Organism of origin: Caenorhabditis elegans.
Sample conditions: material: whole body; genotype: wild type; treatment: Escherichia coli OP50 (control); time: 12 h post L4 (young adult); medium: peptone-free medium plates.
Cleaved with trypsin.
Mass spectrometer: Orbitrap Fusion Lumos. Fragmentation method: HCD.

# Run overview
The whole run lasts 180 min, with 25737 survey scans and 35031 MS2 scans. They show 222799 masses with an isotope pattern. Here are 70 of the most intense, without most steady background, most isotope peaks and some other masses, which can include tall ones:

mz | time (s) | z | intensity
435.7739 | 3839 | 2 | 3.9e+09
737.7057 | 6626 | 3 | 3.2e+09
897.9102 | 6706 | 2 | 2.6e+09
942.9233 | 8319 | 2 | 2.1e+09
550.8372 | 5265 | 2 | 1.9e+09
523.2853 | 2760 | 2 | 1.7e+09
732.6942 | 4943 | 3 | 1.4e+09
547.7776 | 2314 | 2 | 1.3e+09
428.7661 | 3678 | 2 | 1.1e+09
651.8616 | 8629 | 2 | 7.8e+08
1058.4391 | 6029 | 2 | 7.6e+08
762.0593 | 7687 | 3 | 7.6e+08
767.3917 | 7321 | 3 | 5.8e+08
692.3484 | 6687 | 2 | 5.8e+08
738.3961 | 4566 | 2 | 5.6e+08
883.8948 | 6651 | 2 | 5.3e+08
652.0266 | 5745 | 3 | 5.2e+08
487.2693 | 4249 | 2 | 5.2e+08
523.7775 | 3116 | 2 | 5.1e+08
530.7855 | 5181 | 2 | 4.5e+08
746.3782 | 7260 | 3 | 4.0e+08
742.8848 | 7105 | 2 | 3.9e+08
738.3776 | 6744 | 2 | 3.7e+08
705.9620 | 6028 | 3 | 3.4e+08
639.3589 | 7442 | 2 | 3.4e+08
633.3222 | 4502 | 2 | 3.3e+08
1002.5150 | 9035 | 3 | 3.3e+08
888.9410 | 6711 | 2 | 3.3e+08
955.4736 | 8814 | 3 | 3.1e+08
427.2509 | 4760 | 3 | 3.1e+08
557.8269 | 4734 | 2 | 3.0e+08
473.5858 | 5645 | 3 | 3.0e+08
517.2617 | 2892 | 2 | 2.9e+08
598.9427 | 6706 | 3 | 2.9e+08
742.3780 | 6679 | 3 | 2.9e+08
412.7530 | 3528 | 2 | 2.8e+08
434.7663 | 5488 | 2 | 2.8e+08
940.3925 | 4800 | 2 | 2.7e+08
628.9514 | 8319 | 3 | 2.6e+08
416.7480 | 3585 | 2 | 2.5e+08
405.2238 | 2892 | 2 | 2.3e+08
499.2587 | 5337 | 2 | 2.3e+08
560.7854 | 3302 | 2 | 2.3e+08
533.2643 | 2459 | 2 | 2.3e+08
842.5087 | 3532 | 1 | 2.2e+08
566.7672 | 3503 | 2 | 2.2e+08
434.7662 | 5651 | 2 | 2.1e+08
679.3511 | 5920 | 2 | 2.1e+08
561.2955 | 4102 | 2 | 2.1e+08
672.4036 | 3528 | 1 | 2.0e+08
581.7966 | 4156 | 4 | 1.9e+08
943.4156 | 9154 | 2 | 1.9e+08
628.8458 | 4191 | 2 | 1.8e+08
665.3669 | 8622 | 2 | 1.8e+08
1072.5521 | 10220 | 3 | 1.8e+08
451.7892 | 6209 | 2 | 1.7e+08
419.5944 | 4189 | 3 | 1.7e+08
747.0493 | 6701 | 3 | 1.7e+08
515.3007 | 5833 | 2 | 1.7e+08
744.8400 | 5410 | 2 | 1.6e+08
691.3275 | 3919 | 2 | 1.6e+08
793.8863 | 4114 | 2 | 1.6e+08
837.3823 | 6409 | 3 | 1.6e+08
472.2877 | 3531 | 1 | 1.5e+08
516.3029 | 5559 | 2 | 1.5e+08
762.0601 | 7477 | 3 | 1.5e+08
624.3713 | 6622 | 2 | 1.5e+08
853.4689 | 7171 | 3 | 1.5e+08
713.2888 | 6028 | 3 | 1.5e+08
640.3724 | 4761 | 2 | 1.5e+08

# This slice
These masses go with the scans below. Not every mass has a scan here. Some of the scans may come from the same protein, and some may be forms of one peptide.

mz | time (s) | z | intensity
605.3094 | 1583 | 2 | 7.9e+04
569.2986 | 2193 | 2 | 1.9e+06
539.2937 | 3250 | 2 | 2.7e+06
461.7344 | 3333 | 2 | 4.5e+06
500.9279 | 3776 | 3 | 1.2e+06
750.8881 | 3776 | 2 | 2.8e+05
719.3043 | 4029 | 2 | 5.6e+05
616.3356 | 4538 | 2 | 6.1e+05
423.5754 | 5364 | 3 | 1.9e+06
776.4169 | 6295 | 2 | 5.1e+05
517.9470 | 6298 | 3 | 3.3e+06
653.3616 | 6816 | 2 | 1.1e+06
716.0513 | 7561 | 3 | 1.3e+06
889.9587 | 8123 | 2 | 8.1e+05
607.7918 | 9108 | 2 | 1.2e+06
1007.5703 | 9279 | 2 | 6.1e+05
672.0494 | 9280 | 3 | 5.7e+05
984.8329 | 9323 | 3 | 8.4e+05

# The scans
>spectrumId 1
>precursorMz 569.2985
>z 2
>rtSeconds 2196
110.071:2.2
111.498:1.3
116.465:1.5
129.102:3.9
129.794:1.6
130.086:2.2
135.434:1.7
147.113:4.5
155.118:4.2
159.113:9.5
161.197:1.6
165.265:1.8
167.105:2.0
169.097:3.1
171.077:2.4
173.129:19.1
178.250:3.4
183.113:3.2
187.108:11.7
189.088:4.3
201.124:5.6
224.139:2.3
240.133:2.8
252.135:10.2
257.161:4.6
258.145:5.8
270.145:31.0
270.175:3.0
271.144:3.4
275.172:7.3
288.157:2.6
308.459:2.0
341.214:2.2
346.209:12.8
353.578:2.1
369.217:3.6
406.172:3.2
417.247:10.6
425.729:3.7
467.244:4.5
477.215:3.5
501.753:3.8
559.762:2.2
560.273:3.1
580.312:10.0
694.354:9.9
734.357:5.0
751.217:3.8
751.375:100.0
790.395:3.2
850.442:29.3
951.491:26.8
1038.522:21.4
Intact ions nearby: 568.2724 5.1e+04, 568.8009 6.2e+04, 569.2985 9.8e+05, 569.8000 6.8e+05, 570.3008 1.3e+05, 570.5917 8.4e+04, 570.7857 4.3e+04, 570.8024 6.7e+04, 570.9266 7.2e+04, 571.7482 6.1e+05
Explained peaks: y7 (751.375), b3-18 (270.145), y8 (850.442), y9 (951.491), y10 (1038.522), internal TV-28 (173.129), y3 (346.209), b2 (187.108), y4 (417.247), y5 (580.312), y6 (694.354), a2 (159.113), y2 (275.172), y2-17 (258.145), internal TV (201.124), y2-18 (257.161), y9-18(2+) (467.244), y1 (147.113), internal ST (189.088), y1-18 (129.102), y8(2+) (425.729), b4-18 (369.217), internal GNYA (406.172), internal TV-18 (183.113), b2-18 (169.097), b3 (288.157), internal ST-18 (171.077), y1-17 (130.086)
Candidate sequences:
1. VSTVGNYAAQK (99%)
Protein: Perilipin-1 homolog (plin-1, A8WHP8)

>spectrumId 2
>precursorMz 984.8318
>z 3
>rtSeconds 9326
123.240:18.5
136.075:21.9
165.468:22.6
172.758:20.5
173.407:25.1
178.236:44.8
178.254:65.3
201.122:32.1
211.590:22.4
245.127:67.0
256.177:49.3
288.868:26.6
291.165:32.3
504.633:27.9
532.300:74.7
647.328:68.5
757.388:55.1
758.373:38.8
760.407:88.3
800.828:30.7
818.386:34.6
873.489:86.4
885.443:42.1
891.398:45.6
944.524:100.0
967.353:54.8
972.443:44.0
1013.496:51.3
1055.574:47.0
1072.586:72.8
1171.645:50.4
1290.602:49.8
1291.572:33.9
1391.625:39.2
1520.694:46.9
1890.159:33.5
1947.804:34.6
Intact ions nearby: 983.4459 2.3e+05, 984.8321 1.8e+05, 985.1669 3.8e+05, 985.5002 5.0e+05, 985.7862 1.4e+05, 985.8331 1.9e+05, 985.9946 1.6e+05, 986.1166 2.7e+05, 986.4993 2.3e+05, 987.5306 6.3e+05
Explained peaks: y10 (944.524), y8 (760.407), y9 (873.489), y6 (532.300), y11 (1072.586), y7 (647.328), b6 (757.388), b8 (1013.496), y12 (1171.645), b10 (1290.602), b2 (256.177), y11-17 (1055.574), b12 (1520.694), b14(2+) (891.398), b7 (885.443), b11 (1391.625), y3 (291.165), imm. Y (136.075)
Candidate sequences:
1. RVPEFQQQNYTENFVQAILDAGLGSK (99%)
Protein: phosphoglucomutase (alpha-D-glucose-1,6-bisphosphate-dependent) (pgm-1, Q21742)

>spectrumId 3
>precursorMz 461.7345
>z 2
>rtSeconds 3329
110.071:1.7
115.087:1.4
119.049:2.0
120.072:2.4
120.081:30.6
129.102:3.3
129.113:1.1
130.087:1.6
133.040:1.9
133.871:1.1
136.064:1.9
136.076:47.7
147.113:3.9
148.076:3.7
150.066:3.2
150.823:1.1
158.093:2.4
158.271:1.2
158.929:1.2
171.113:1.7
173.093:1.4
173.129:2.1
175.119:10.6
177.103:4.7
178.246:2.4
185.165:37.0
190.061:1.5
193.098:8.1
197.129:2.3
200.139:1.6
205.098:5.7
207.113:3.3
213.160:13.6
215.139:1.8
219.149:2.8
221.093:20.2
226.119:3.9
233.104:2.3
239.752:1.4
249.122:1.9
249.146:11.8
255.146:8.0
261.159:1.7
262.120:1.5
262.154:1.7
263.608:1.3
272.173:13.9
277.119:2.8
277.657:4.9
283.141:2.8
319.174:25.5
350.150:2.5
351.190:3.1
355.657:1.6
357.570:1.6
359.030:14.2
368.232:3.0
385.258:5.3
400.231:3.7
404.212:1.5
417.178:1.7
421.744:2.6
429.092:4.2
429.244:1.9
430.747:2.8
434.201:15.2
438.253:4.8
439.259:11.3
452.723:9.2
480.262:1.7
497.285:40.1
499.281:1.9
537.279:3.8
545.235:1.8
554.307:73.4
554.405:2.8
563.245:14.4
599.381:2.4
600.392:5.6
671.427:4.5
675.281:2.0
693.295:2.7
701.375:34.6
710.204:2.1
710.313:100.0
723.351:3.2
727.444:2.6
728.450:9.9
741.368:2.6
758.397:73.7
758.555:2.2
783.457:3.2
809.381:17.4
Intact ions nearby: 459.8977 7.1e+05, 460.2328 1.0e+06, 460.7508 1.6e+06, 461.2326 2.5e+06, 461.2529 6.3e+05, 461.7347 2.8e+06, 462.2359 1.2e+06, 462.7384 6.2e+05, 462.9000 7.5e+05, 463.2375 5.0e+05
Explained peaks: y6 (710.313), a2 (185.165), imm. F (120.081), y3 (319.174), y7 (809.381), y4 (434.201), y5 (563.245), b2 (213.160), y1 (175.119), y1-17 (158.093), y5-18 (545.235), y4-17 (417.178), y2 (262.154), y6(2+) (355.657), imm. R (129.113)
Candidate sequences:
1. IVFEDGSR (99%)
Protein: phosphoglucomutase (alpha-D-glucose-1,6-bisphosphate-dependent) (pgm-1, Q21742)
Looks chimeric with: YGFGPQPR [z=2] - b2 (221.093), y2 (272.173), y3 (400.231), y4 (497.285), y5 (554.307), y6 (701.375), y7 (758.397)

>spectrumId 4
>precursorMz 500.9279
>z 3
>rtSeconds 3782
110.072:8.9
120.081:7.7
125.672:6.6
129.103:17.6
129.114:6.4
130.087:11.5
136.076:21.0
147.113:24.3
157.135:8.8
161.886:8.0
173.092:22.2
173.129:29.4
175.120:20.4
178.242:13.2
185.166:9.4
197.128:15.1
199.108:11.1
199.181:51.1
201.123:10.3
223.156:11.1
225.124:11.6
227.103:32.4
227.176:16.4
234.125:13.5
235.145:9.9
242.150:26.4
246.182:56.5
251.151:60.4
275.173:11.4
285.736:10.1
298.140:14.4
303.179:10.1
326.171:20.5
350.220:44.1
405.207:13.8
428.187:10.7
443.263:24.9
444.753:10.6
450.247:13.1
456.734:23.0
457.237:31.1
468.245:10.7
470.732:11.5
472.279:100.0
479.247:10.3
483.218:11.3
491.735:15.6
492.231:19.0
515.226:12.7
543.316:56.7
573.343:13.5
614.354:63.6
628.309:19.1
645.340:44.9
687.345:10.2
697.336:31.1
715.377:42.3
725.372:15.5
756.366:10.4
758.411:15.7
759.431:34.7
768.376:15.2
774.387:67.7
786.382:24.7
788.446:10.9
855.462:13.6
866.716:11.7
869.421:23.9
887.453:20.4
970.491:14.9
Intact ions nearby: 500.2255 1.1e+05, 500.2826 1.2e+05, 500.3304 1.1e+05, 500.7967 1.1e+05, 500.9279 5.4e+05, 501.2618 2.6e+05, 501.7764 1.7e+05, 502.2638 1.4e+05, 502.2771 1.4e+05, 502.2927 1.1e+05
Explained peaks: y4 (472.279), y6 (614.354), b2 (251.151), y5 (543.316), y2 (246.182), b3 (350.220), b6-18 (697.336), b7 (786.382), y1 (147.113), b8-18 (869.421), imm. Y (136.076), internal PEV (326.171), b5 (628.309), y1-18 (129.103), b7-18 (768.376), y10-18 (970.491), internal APE (298.140), y9-18 (855.462), internal HVYD (515.226), y1-17 (130.087), b9-18(2+) (470.732), a2 (223.156), imm. H (110.072)
Candidate sequences:
1. LHVYDSATAAPEVK (99%)
Protein: NADH dehydrogenase [ubiquinone] 1 alpha subcomplex subunit 8 (ndua-8, Q9BL03)

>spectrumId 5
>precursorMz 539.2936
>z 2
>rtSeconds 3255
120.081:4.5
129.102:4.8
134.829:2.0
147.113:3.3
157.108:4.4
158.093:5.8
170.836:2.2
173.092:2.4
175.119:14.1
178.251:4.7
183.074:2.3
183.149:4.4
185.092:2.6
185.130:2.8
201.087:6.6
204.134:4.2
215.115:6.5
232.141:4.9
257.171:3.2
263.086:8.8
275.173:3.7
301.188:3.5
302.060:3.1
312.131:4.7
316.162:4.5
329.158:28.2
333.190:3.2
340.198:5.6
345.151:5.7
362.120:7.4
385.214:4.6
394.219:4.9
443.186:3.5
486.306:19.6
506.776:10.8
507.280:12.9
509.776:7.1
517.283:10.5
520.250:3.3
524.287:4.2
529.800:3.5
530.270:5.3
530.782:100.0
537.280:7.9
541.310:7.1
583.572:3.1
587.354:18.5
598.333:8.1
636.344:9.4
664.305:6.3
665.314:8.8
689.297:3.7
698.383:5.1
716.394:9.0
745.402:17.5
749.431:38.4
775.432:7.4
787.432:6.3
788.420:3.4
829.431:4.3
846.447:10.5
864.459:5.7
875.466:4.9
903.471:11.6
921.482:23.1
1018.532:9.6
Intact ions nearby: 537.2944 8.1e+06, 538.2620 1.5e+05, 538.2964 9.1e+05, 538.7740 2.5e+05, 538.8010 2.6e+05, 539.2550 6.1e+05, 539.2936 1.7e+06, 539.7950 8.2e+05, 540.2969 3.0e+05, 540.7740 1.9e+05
Explained peaks: parent-17(2+) (530.782), y7 (749.431), b3 (329.158), y9 (921.482), b7 (745.402), y1 (175.119), b9 (903.471), b8 (846.447), y6 (636.344), b6 (598.333), y5 (537.280), b5 (541.310), y2-17 (215.115), y1-17 (158.093), y8 (864.459), y2 (232.141), b3-17 (312.131), y3-17 (316.162), imm. F (120.081), y1-18 (157.108), b8-17 (829.431), b5-17 (524.287), y5-17 (520.250), y3 (333.190)
Candidate sequences:
1. RGDIVGFTGR (99%)
Protein: Lysine--tRNA ligase (kars-1, Q22099)

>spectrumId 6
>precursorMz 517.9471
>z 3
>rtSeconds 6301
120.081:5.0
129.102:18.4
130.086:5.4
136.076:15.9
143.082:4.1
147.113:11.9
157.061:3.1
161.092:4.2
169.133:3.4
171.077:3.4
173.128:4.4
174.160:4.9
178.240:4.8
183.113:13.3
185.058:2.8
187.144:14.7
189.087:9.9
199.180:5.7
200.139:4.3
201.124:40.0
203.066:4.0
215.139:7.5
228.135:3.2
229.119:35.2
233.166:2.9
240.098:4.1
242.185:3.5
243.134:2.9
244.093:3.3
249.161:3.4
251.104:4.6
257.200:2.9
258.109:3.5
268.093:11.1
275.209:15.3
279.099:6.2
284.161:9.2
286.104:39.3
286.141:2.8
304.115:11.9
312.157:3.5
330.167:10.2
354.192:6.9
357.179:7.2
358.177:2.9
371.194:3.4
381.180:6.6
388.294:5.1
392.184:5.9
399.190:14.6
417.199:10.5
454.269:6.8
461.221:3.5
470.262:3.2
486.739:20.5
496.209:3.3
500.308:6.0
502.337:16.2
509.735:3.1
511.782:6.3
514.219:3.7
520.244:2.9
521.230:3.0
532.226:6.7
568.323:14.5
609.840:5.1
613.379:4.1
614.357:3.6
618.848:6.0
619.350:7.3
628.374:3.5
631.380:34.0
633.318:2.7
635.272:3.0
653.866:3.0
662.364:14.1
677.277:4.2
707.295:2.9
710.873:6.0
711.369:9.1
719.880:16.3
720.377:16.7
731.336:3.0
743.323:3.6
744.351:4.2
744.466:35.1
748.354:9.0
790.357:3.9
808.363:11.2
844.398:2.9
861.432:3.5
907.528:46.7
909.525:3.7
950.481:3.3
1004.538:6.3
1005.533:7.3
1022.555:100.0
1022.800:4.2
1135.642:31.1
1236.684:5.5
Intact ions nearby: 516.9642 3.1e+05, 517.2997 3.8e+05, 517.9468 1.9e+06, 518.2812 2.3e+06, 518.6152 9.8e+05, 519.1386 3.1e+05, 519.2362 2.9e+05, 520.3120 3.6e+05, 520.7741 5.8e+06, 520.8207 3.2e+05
Explained peaks: y8 (1022.555), y7 (907.528), a2 (201.124), internal DST-18 (286.104), b2 (229.119), y6 (744.466), y5 (631.380), y9 (1135.642), y1-18 (129.102), y12(2+) M+1 (720.377), y12(2+) (719.880), y4 (502.337), imm. Y (136.076), y2 (275.209), internal TI-28 (187.144), b4-18 (399.190), y9(2+) (568.323), y11(2+) (662.364), internal DST (304.115), y1 (147.113), b4 (417.199), internal TID (330.167), internal ST (189.087), y12-17(2+) (711.369), internal TI (215.139), y10(2+) M+1 (619.350), y8-17 (1005.533), internal LEN (357.179), y7(2+) (454.269), y8(2+) (511.782), y8-18 (1004.538), internal DY (279.099), y10(2+) (618.848), y12-18(2+) (710.873), internal IDY (392.184), y10 (1236.684), y1-17 (130.086), y3 (388.294), y10-18(2+) (609.840), internal DY-28 (251.104), internal NL-28 (200.139), internal ST-28 (161.092), internal DS (203.066), y5-17 (614.357), internal TID-18 (312.157), internal LK (242.185), internal ST-18 (171.077), internal EN (244.093), internal LENL (470.262), internal NL (228.135), internal DYLE (521.230), internal YLEN (520.244), internal LE (243.134), y2-18 (257.200), internal DS-18 (185.058)
Candidate sequences:
1. IDSTIDYLENLKK (99%)
Protein: Perilipin-1 homolog (plin-1, A8WHP8)

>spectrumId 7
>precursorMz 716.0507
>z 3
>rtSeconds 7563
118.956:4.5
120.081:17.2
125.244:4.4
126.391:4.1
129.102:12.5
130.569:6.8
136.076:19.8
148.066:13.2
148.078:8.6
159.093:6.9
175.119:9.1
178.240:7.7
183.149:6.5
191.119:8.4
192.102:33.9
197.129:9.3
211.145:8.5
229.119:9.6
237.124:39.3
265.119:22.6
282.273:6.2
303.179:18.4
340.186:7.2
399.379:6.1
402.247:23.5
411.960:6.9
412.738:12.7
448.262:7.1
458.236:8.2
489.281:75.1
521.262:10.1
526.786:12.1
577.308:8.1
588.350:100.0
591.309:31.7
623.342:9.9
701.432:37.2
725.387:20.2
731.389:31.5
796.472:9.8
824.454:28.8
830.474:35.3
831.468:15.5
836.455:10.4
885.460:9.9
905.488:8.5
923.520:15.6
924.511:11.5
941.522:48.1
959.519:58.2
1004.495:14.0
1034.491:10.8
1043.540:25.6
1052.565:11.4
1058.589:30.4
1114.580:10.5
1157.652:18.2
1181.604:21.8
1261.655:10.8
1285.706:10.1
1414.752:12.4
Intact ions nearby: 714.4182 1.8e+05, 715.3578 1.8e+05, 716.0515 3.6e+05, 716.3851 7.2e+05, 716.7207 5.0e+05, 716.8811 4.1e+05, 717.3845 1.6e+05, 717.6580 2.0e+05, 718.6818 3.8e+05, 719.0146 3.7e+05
Explained peaks: y6 (588.350), y5 (489.281), y9 (959.519), y17(2+) (941.522), a2 (237.124), y7 (701.432), y8 (830.474), y10 (1058.589), y4 (402.247), b2 (265.119), internal PLEKEQ (725.387), imm. Y (136.076), y3 (303.179), y11 (1157.652), y13 (1414.752), y15(2+) (836.455), y12 (1285.706), internal VE (229.119), y1 (175.119), internal PL (211.145), internal PLE (340.186), internal PL-28 (183.149)
Candidate sequences:
1. YTPLEKEQVVEEIVSVAGR (99%)
Protein: Lysine--tRNA ligase (kars-1, Q22099)

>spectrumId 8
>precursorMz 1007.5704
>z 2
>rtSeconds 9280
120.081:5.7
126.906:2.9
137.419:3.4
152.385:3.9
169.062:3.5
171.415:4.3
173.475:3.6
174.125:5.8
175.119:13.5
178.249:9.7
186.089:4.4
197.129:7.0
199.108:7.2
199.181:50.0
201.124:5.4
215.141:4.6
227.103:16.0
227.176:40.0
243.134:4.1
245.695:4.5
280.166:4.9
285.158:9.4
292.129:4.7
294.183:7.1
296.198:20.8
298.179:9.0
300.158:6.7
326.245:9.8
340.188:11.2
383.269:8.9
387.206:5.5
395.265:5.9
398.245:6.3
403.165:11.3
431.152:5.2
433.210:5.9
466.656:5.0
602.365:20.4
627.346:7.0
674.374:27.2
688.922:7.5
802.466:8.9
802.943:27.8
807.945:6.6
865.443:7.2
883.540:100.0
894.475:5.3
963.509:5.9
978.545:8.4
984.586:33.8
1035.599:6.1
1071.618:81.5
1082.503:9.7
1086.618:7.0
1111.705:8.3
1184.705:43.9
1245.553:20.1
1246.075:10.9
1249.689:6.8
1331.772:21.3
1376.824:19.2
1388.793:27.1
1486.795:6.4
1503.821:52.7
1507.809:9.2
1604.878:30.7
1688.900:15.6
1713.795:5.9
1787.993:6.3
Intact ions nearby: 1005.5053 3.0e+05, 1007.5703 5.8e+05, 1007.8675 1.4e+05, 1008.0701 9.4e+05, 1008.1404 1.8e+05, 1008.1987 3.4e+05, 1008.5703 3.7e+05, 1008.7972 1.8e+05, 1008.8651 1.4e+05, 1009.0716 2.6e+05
Explained peaks: y8 (883.540), y10 (1071.618), y14 (1503.821), a2 (199.181), y11 (1184.705), b2 (227.176), y9 (984.586), y13 (1388.793), y12 (1331.772), y5 (602.365), y16 (1688.900), y1 (175.119), b3 (326.245), internal VGQ (285.158), b4 (383.269), internal TP (199.108), y14-17 (1486.795), internal N[Deamidated]GFL (433.210), imm. F (120.081), internal LS (201.124), internal GQ (186.089)
Candidate sequences:
1. LIVGQN[Deamidated]GFLSTPALSNLIR (99%)
Protein: phosphoglucomutase (alpha-D-glucose-1,6-bisphosphate-dependent) (pgm-1, Q21742)

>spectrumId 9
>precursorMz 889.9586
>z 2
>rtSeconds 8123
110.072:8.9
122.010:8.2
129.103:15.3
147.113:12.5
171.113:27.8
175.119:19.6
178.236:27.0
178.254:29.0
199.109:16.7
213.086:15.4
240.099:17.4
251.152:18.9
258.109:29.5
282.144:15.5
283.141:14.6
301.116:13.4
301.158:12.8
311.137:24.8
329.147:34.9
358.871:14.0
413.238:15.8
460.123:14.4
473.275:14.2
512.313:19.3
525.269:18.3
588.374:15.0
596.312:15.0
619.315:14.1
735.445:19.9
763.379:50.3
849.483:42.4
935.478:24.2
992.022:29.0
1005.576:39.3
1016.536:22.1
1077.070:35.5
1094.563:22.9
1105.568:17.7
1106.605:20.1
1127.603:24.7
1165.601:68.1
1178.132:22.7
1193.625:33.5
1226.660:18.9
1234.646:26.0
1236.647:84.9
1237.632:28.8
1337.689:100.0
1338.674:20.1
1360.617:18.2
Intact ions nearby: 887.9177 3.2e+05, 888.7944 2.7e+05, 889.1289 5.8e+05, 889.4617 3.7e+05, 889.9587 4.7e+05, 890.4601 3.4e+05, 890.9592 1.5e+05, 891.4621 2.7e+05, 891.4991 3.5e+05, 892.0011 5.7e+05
Explained peaks: y12 (1337.689), y11 (1236.647), y10 (1165.601), y7 (849.483), y9 (1005.576), b4 (329.147), b3 (258.109), b4-18 (311.137), y6 (735.445), b6-18 (525.269), b3-18 (240.099), y1-18 (129.103), y5 (588.374), b7-18 (596.312), y1 (147.113)
Candidate sequences:
1. EGAALTAC[Carbamidomethyl]GVNFLQSLK (99%)
Protein: NADH dehydrogenase [ubiquinone] 1 alpha subcomplex subunit 8 (ndua-8, Q9BL03)

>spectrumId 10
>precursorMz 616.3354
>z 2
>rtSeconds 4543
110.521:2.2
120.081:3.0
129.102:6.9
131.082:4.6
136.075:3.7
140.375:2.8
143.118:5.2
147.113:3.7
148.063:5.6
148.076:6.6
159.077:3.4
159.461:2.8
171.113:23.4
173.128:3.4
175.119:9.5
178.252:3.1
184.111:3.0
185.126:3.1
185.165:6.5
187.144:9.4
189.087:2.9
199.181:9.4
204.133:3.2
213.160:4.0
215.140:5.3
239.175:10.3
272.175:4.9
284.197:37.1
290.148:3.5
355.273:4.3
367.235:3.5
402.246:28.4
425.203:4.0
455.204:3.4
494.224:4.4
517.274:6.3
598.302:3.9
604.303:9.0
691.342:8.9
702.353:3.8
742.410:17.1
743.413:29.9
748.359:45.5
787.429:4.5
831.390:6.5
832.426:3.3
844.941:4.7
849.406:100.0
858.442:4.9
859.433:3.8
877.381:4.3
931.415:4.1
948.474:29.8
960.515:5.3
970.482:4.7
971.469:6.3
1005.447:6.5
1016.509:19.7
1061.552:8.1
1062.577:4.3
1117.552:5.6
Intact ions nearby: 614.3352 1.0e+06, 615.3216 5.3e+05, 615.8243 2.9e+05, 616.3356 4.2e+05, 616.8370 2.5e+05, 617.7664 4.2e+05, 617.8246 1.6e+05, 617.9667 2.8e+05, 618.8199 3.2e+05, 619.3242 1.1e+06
Explained peaks: y9 (849.406), y8 (748.359), b3 (284.197), y10 (948.474), y4 (402.246), b2 (171.113), y1 (175.119), y6 (604.303), y7 (691.342), y11 (1061.552), y9-18 (831.390), internal LV-28 (185.165), y5 (517.274), a2 (143.118), internal TG-28 (131.082), y9(2+) (425.203), internal LV (213.160), internal TG (159.077), internal AL (185.126)
Candidate sequences:
1. VALVTGSSN[Deamidated]GIGR (50%)
2. VAIVTGSSN[Deamidated]GIGR (50%)
Protein: DeHydrogenases, Short chain (dhs-14, Q9N5G3)

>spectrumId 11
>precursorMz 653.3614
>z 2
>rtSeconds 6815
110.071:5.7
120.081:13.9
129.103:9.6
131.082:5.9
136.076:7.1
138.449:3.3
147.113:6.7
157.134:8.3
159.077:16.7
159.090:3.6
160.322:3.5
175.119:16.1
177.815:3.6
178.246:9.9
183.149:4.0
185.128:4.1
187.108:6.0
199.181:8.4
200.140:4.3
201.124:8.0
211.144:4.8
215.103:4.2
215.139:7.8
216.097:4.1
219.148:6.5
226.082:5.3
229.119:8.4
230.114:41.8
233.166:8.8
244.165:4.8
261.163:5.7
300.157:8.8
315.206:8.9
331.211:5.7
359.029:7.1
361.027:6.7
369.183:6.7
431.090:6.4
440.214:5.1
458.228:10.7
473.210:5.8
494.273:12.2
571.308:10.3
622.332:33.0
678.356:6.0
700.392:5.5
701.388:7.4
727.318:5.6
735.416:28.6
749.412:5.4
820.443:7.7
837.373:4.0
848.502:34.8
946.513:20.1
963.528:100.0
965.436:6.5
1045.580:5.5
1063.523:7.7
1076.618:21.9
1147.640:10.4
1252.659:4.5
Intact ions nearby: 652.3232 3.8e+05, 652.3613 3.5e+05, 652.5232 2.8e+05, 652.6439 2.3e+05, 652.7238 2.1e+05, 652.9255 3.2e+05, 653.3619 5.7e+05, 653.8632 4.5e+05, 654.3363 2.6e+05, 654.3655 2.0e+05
Explained peaks: y8 (963.528), b3 (230.114), y7 (848.502), y5 (622.332), y6 (735.416), y9 (1076.618), b2 (159.077), y1 (175.119), y4 (494.273), b5 (458.228), y10 (1147.640), b6 (571.308), internal AID (300.157), internal ID (229.119), internal AI-28 (157.134), internal ID-28 (201.124), imm. Y (136.076), a2 (131.082), y3 (331.211), b5-18 (440.214), internal AI (185.128)
Candidate sequences:
1. SAAIDLIQYGVR (99%)
Protein: DeHydrogenases, Short chain (dhs-14, Q9N5G3)

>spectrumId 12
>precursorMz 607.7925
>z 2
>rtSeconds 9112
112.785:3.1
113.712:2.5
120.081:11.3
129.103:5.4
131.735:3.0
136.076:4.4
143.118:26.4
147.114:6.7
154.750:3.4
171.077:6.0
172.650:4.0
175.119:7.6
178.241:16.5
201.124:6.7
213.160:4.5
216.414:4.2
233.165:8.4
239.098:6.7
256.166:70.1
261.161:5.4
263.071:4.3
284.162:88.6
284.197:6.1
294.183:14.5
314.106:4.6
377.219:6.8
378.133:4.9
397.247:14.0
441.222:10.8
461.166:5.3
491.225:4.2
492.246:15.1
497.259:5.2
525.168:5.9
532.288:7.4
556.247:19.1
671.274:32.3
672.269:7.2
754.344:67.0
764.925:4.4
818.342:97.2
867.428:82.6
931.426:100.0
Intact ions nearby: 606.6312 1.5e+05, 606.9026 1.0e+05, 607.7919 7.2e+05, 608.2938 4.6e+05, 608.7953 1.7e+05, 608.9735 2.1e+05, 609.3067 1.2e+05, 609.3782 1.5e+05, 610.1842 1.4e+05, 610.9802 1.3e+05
Explained peaks: y7 (931.426), y6 (818.342), b3 (284.162), y7-64 (867.428), a3 (256.166), y6-64 (754.344), y5 (671.274), y4 (556.247), y4-64 (492.246), y2 (294.183), b4 (397.247), imm. F (120.081), y3 (441.222), internal IF-28 (233.165), y3-64 (377.219), y1 (147.114), internal GII (284.197), b2 (171.077), internal FDDM[Oxidation] (525.168), y1-18 (129.103), internal IF (261.161), internal FDD (378.133), internal DM[Oxidation] (263.071)
Candidate sequences:
1. [Acetyl]-AGIIFDDM[Oxidation]FK (99%)
Protein: Probable DNA-directed RNA polymerases I, II, and III subunit RPABC3 (rpb-8, Q19826)

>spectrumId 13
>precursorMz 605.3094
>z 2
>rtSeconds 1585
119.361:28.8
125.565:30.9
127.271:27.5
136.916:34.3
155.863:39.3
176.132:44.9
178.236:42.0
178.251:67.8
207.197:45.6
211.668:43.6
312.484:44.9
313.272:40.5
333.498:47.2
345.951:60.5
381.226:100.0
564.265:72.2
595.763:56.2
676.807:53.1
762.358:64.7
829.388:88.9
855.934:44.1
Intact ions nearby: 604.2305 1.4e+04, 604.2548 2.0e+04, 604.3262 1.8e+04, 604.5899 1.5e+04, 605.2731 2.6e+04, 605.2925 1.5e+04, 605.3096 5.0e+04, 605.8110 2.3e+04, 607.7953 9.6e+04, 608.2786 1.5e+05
Explained peaks: y3 (381.226), b8 (829.388)
Candidate sequences:
1. RAAGDNPFPHK (60%)
2. something else (40%)
Protein: Lysine--tRNA ligase (kars-1, Q22099), if the peptide is right

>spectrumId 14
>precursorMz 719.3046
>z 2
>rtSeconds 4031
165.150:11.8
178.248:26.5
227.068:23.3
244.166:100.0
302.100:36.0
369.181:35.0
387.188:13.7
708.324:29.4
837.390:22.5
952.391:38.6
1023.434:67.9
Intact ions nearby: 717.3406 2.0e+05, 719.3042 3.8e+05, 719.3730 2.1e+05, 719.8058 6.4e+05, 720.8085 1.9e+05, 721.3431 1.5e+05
Explained peaks: y2 (244.166), y9 (1023.434), y8 (952.391), b3 (302.100), y6 (708.324), b2-18 (227.068)
Candidate sequences:
1. EDGLADEGEYDPK (90%)
Protein: Probable DNA-directed RNA polymerases I, II, and III subunit RPABC3 (rpb-8, Q19826)

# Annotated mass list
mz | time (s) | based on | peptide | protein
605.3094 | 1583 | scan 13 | RAAGDNPFPHK (uncertain) | kars-1, if the peptide is right
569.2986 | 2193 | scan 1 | VSTVGNYAAQK | plin-1
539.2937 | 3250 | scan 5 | RGDIVGFTGR | kars-1
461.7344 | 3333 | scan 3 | IVFEDGSR | pgm-1
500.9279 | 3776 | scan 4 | LHVYDSATAAPEVK | ndua-8
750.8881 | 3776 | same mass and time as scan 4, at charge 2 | LHVYDSATAAPEVK | ndua-8
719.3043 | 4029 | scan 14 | EDGLADEGEYDPK | rpb-8
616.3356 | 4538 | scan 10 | VALVTGSSN[Deamidated]GIGR (I or L uncertain) | dhs-14
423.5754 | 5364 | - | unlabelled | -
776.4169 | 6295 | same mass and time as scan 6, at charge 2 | IDSTIDYLENLKK | plin-1
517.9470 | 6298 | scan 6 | IDSTIDYLENLKK | plin-1
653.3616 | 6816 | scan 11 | SAAIDLIQYGVR | dhs-14
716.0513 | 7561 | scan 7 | YTPLEKEQVVEEIVSVAGR | kars-1
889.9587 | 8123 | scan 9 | EGAALTAC[Carbamidomethyl]GVNFLQSLK | ndua-8
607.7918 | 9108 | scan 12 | [Acetyl]-AGIIFDDM[Oxidation]FK | rpb-8
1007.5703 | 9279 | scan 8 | LIVGQN[Deamidated]GFLSTPALSNLIR | pgm-1
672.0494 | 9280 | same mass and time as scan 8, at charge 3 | LIVGQN[Deamidated]GFLSTPALSNLIR | pgm-1
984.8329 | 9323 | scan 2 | RVPEFQQQNYTENFVQAILDAGLGSK | pgm-1

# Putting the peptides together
- Scans 1 and 6: 2 peptides of Perilipin-1 homolog (plin-1, A8WHP8). These scans cover residues 58-68 and 336-348 of its 418 residues.
- Scans 2, 3 and 8: 3 peptides of phosphoglucomutase (alpha-D-glucose-1,6-bisphosphate-dependent) (pgm-1, Q21742). These scans cover residues 26-51, 86-104 and 496-503 of its 568 residues.
- Scans 4 and 9: 2 peptides of NADH dehydrogenase [ubiquinone] 1 alpha subcomplex subunit 8 (ndua-8, Q9BL03). These scans cover residues 62-78 and 132-145 of its 183 residues.
- Scans 5 and 7: 2 peptides of Lysine--tRNA ligase (kars-1, Q22099). These scans cover residues 92-110 and 157-166 of its 572 residues. Scan 13 may belong here too.
- Scans 10 and 11: 2 peptides of DeHydrogenases, Short chain (dhs-14, Q9N5G3). These scans cover residues 8-20 and 175-186 of its 279 residues.
- Scans 12 and 14: 2 peptides of Probable DNA-directed RNA polymerases I, II, and III subunit RPABC3 (rpb-8, Q19826). These scans cover residues 2-11 and 66-78 of its 148 residues.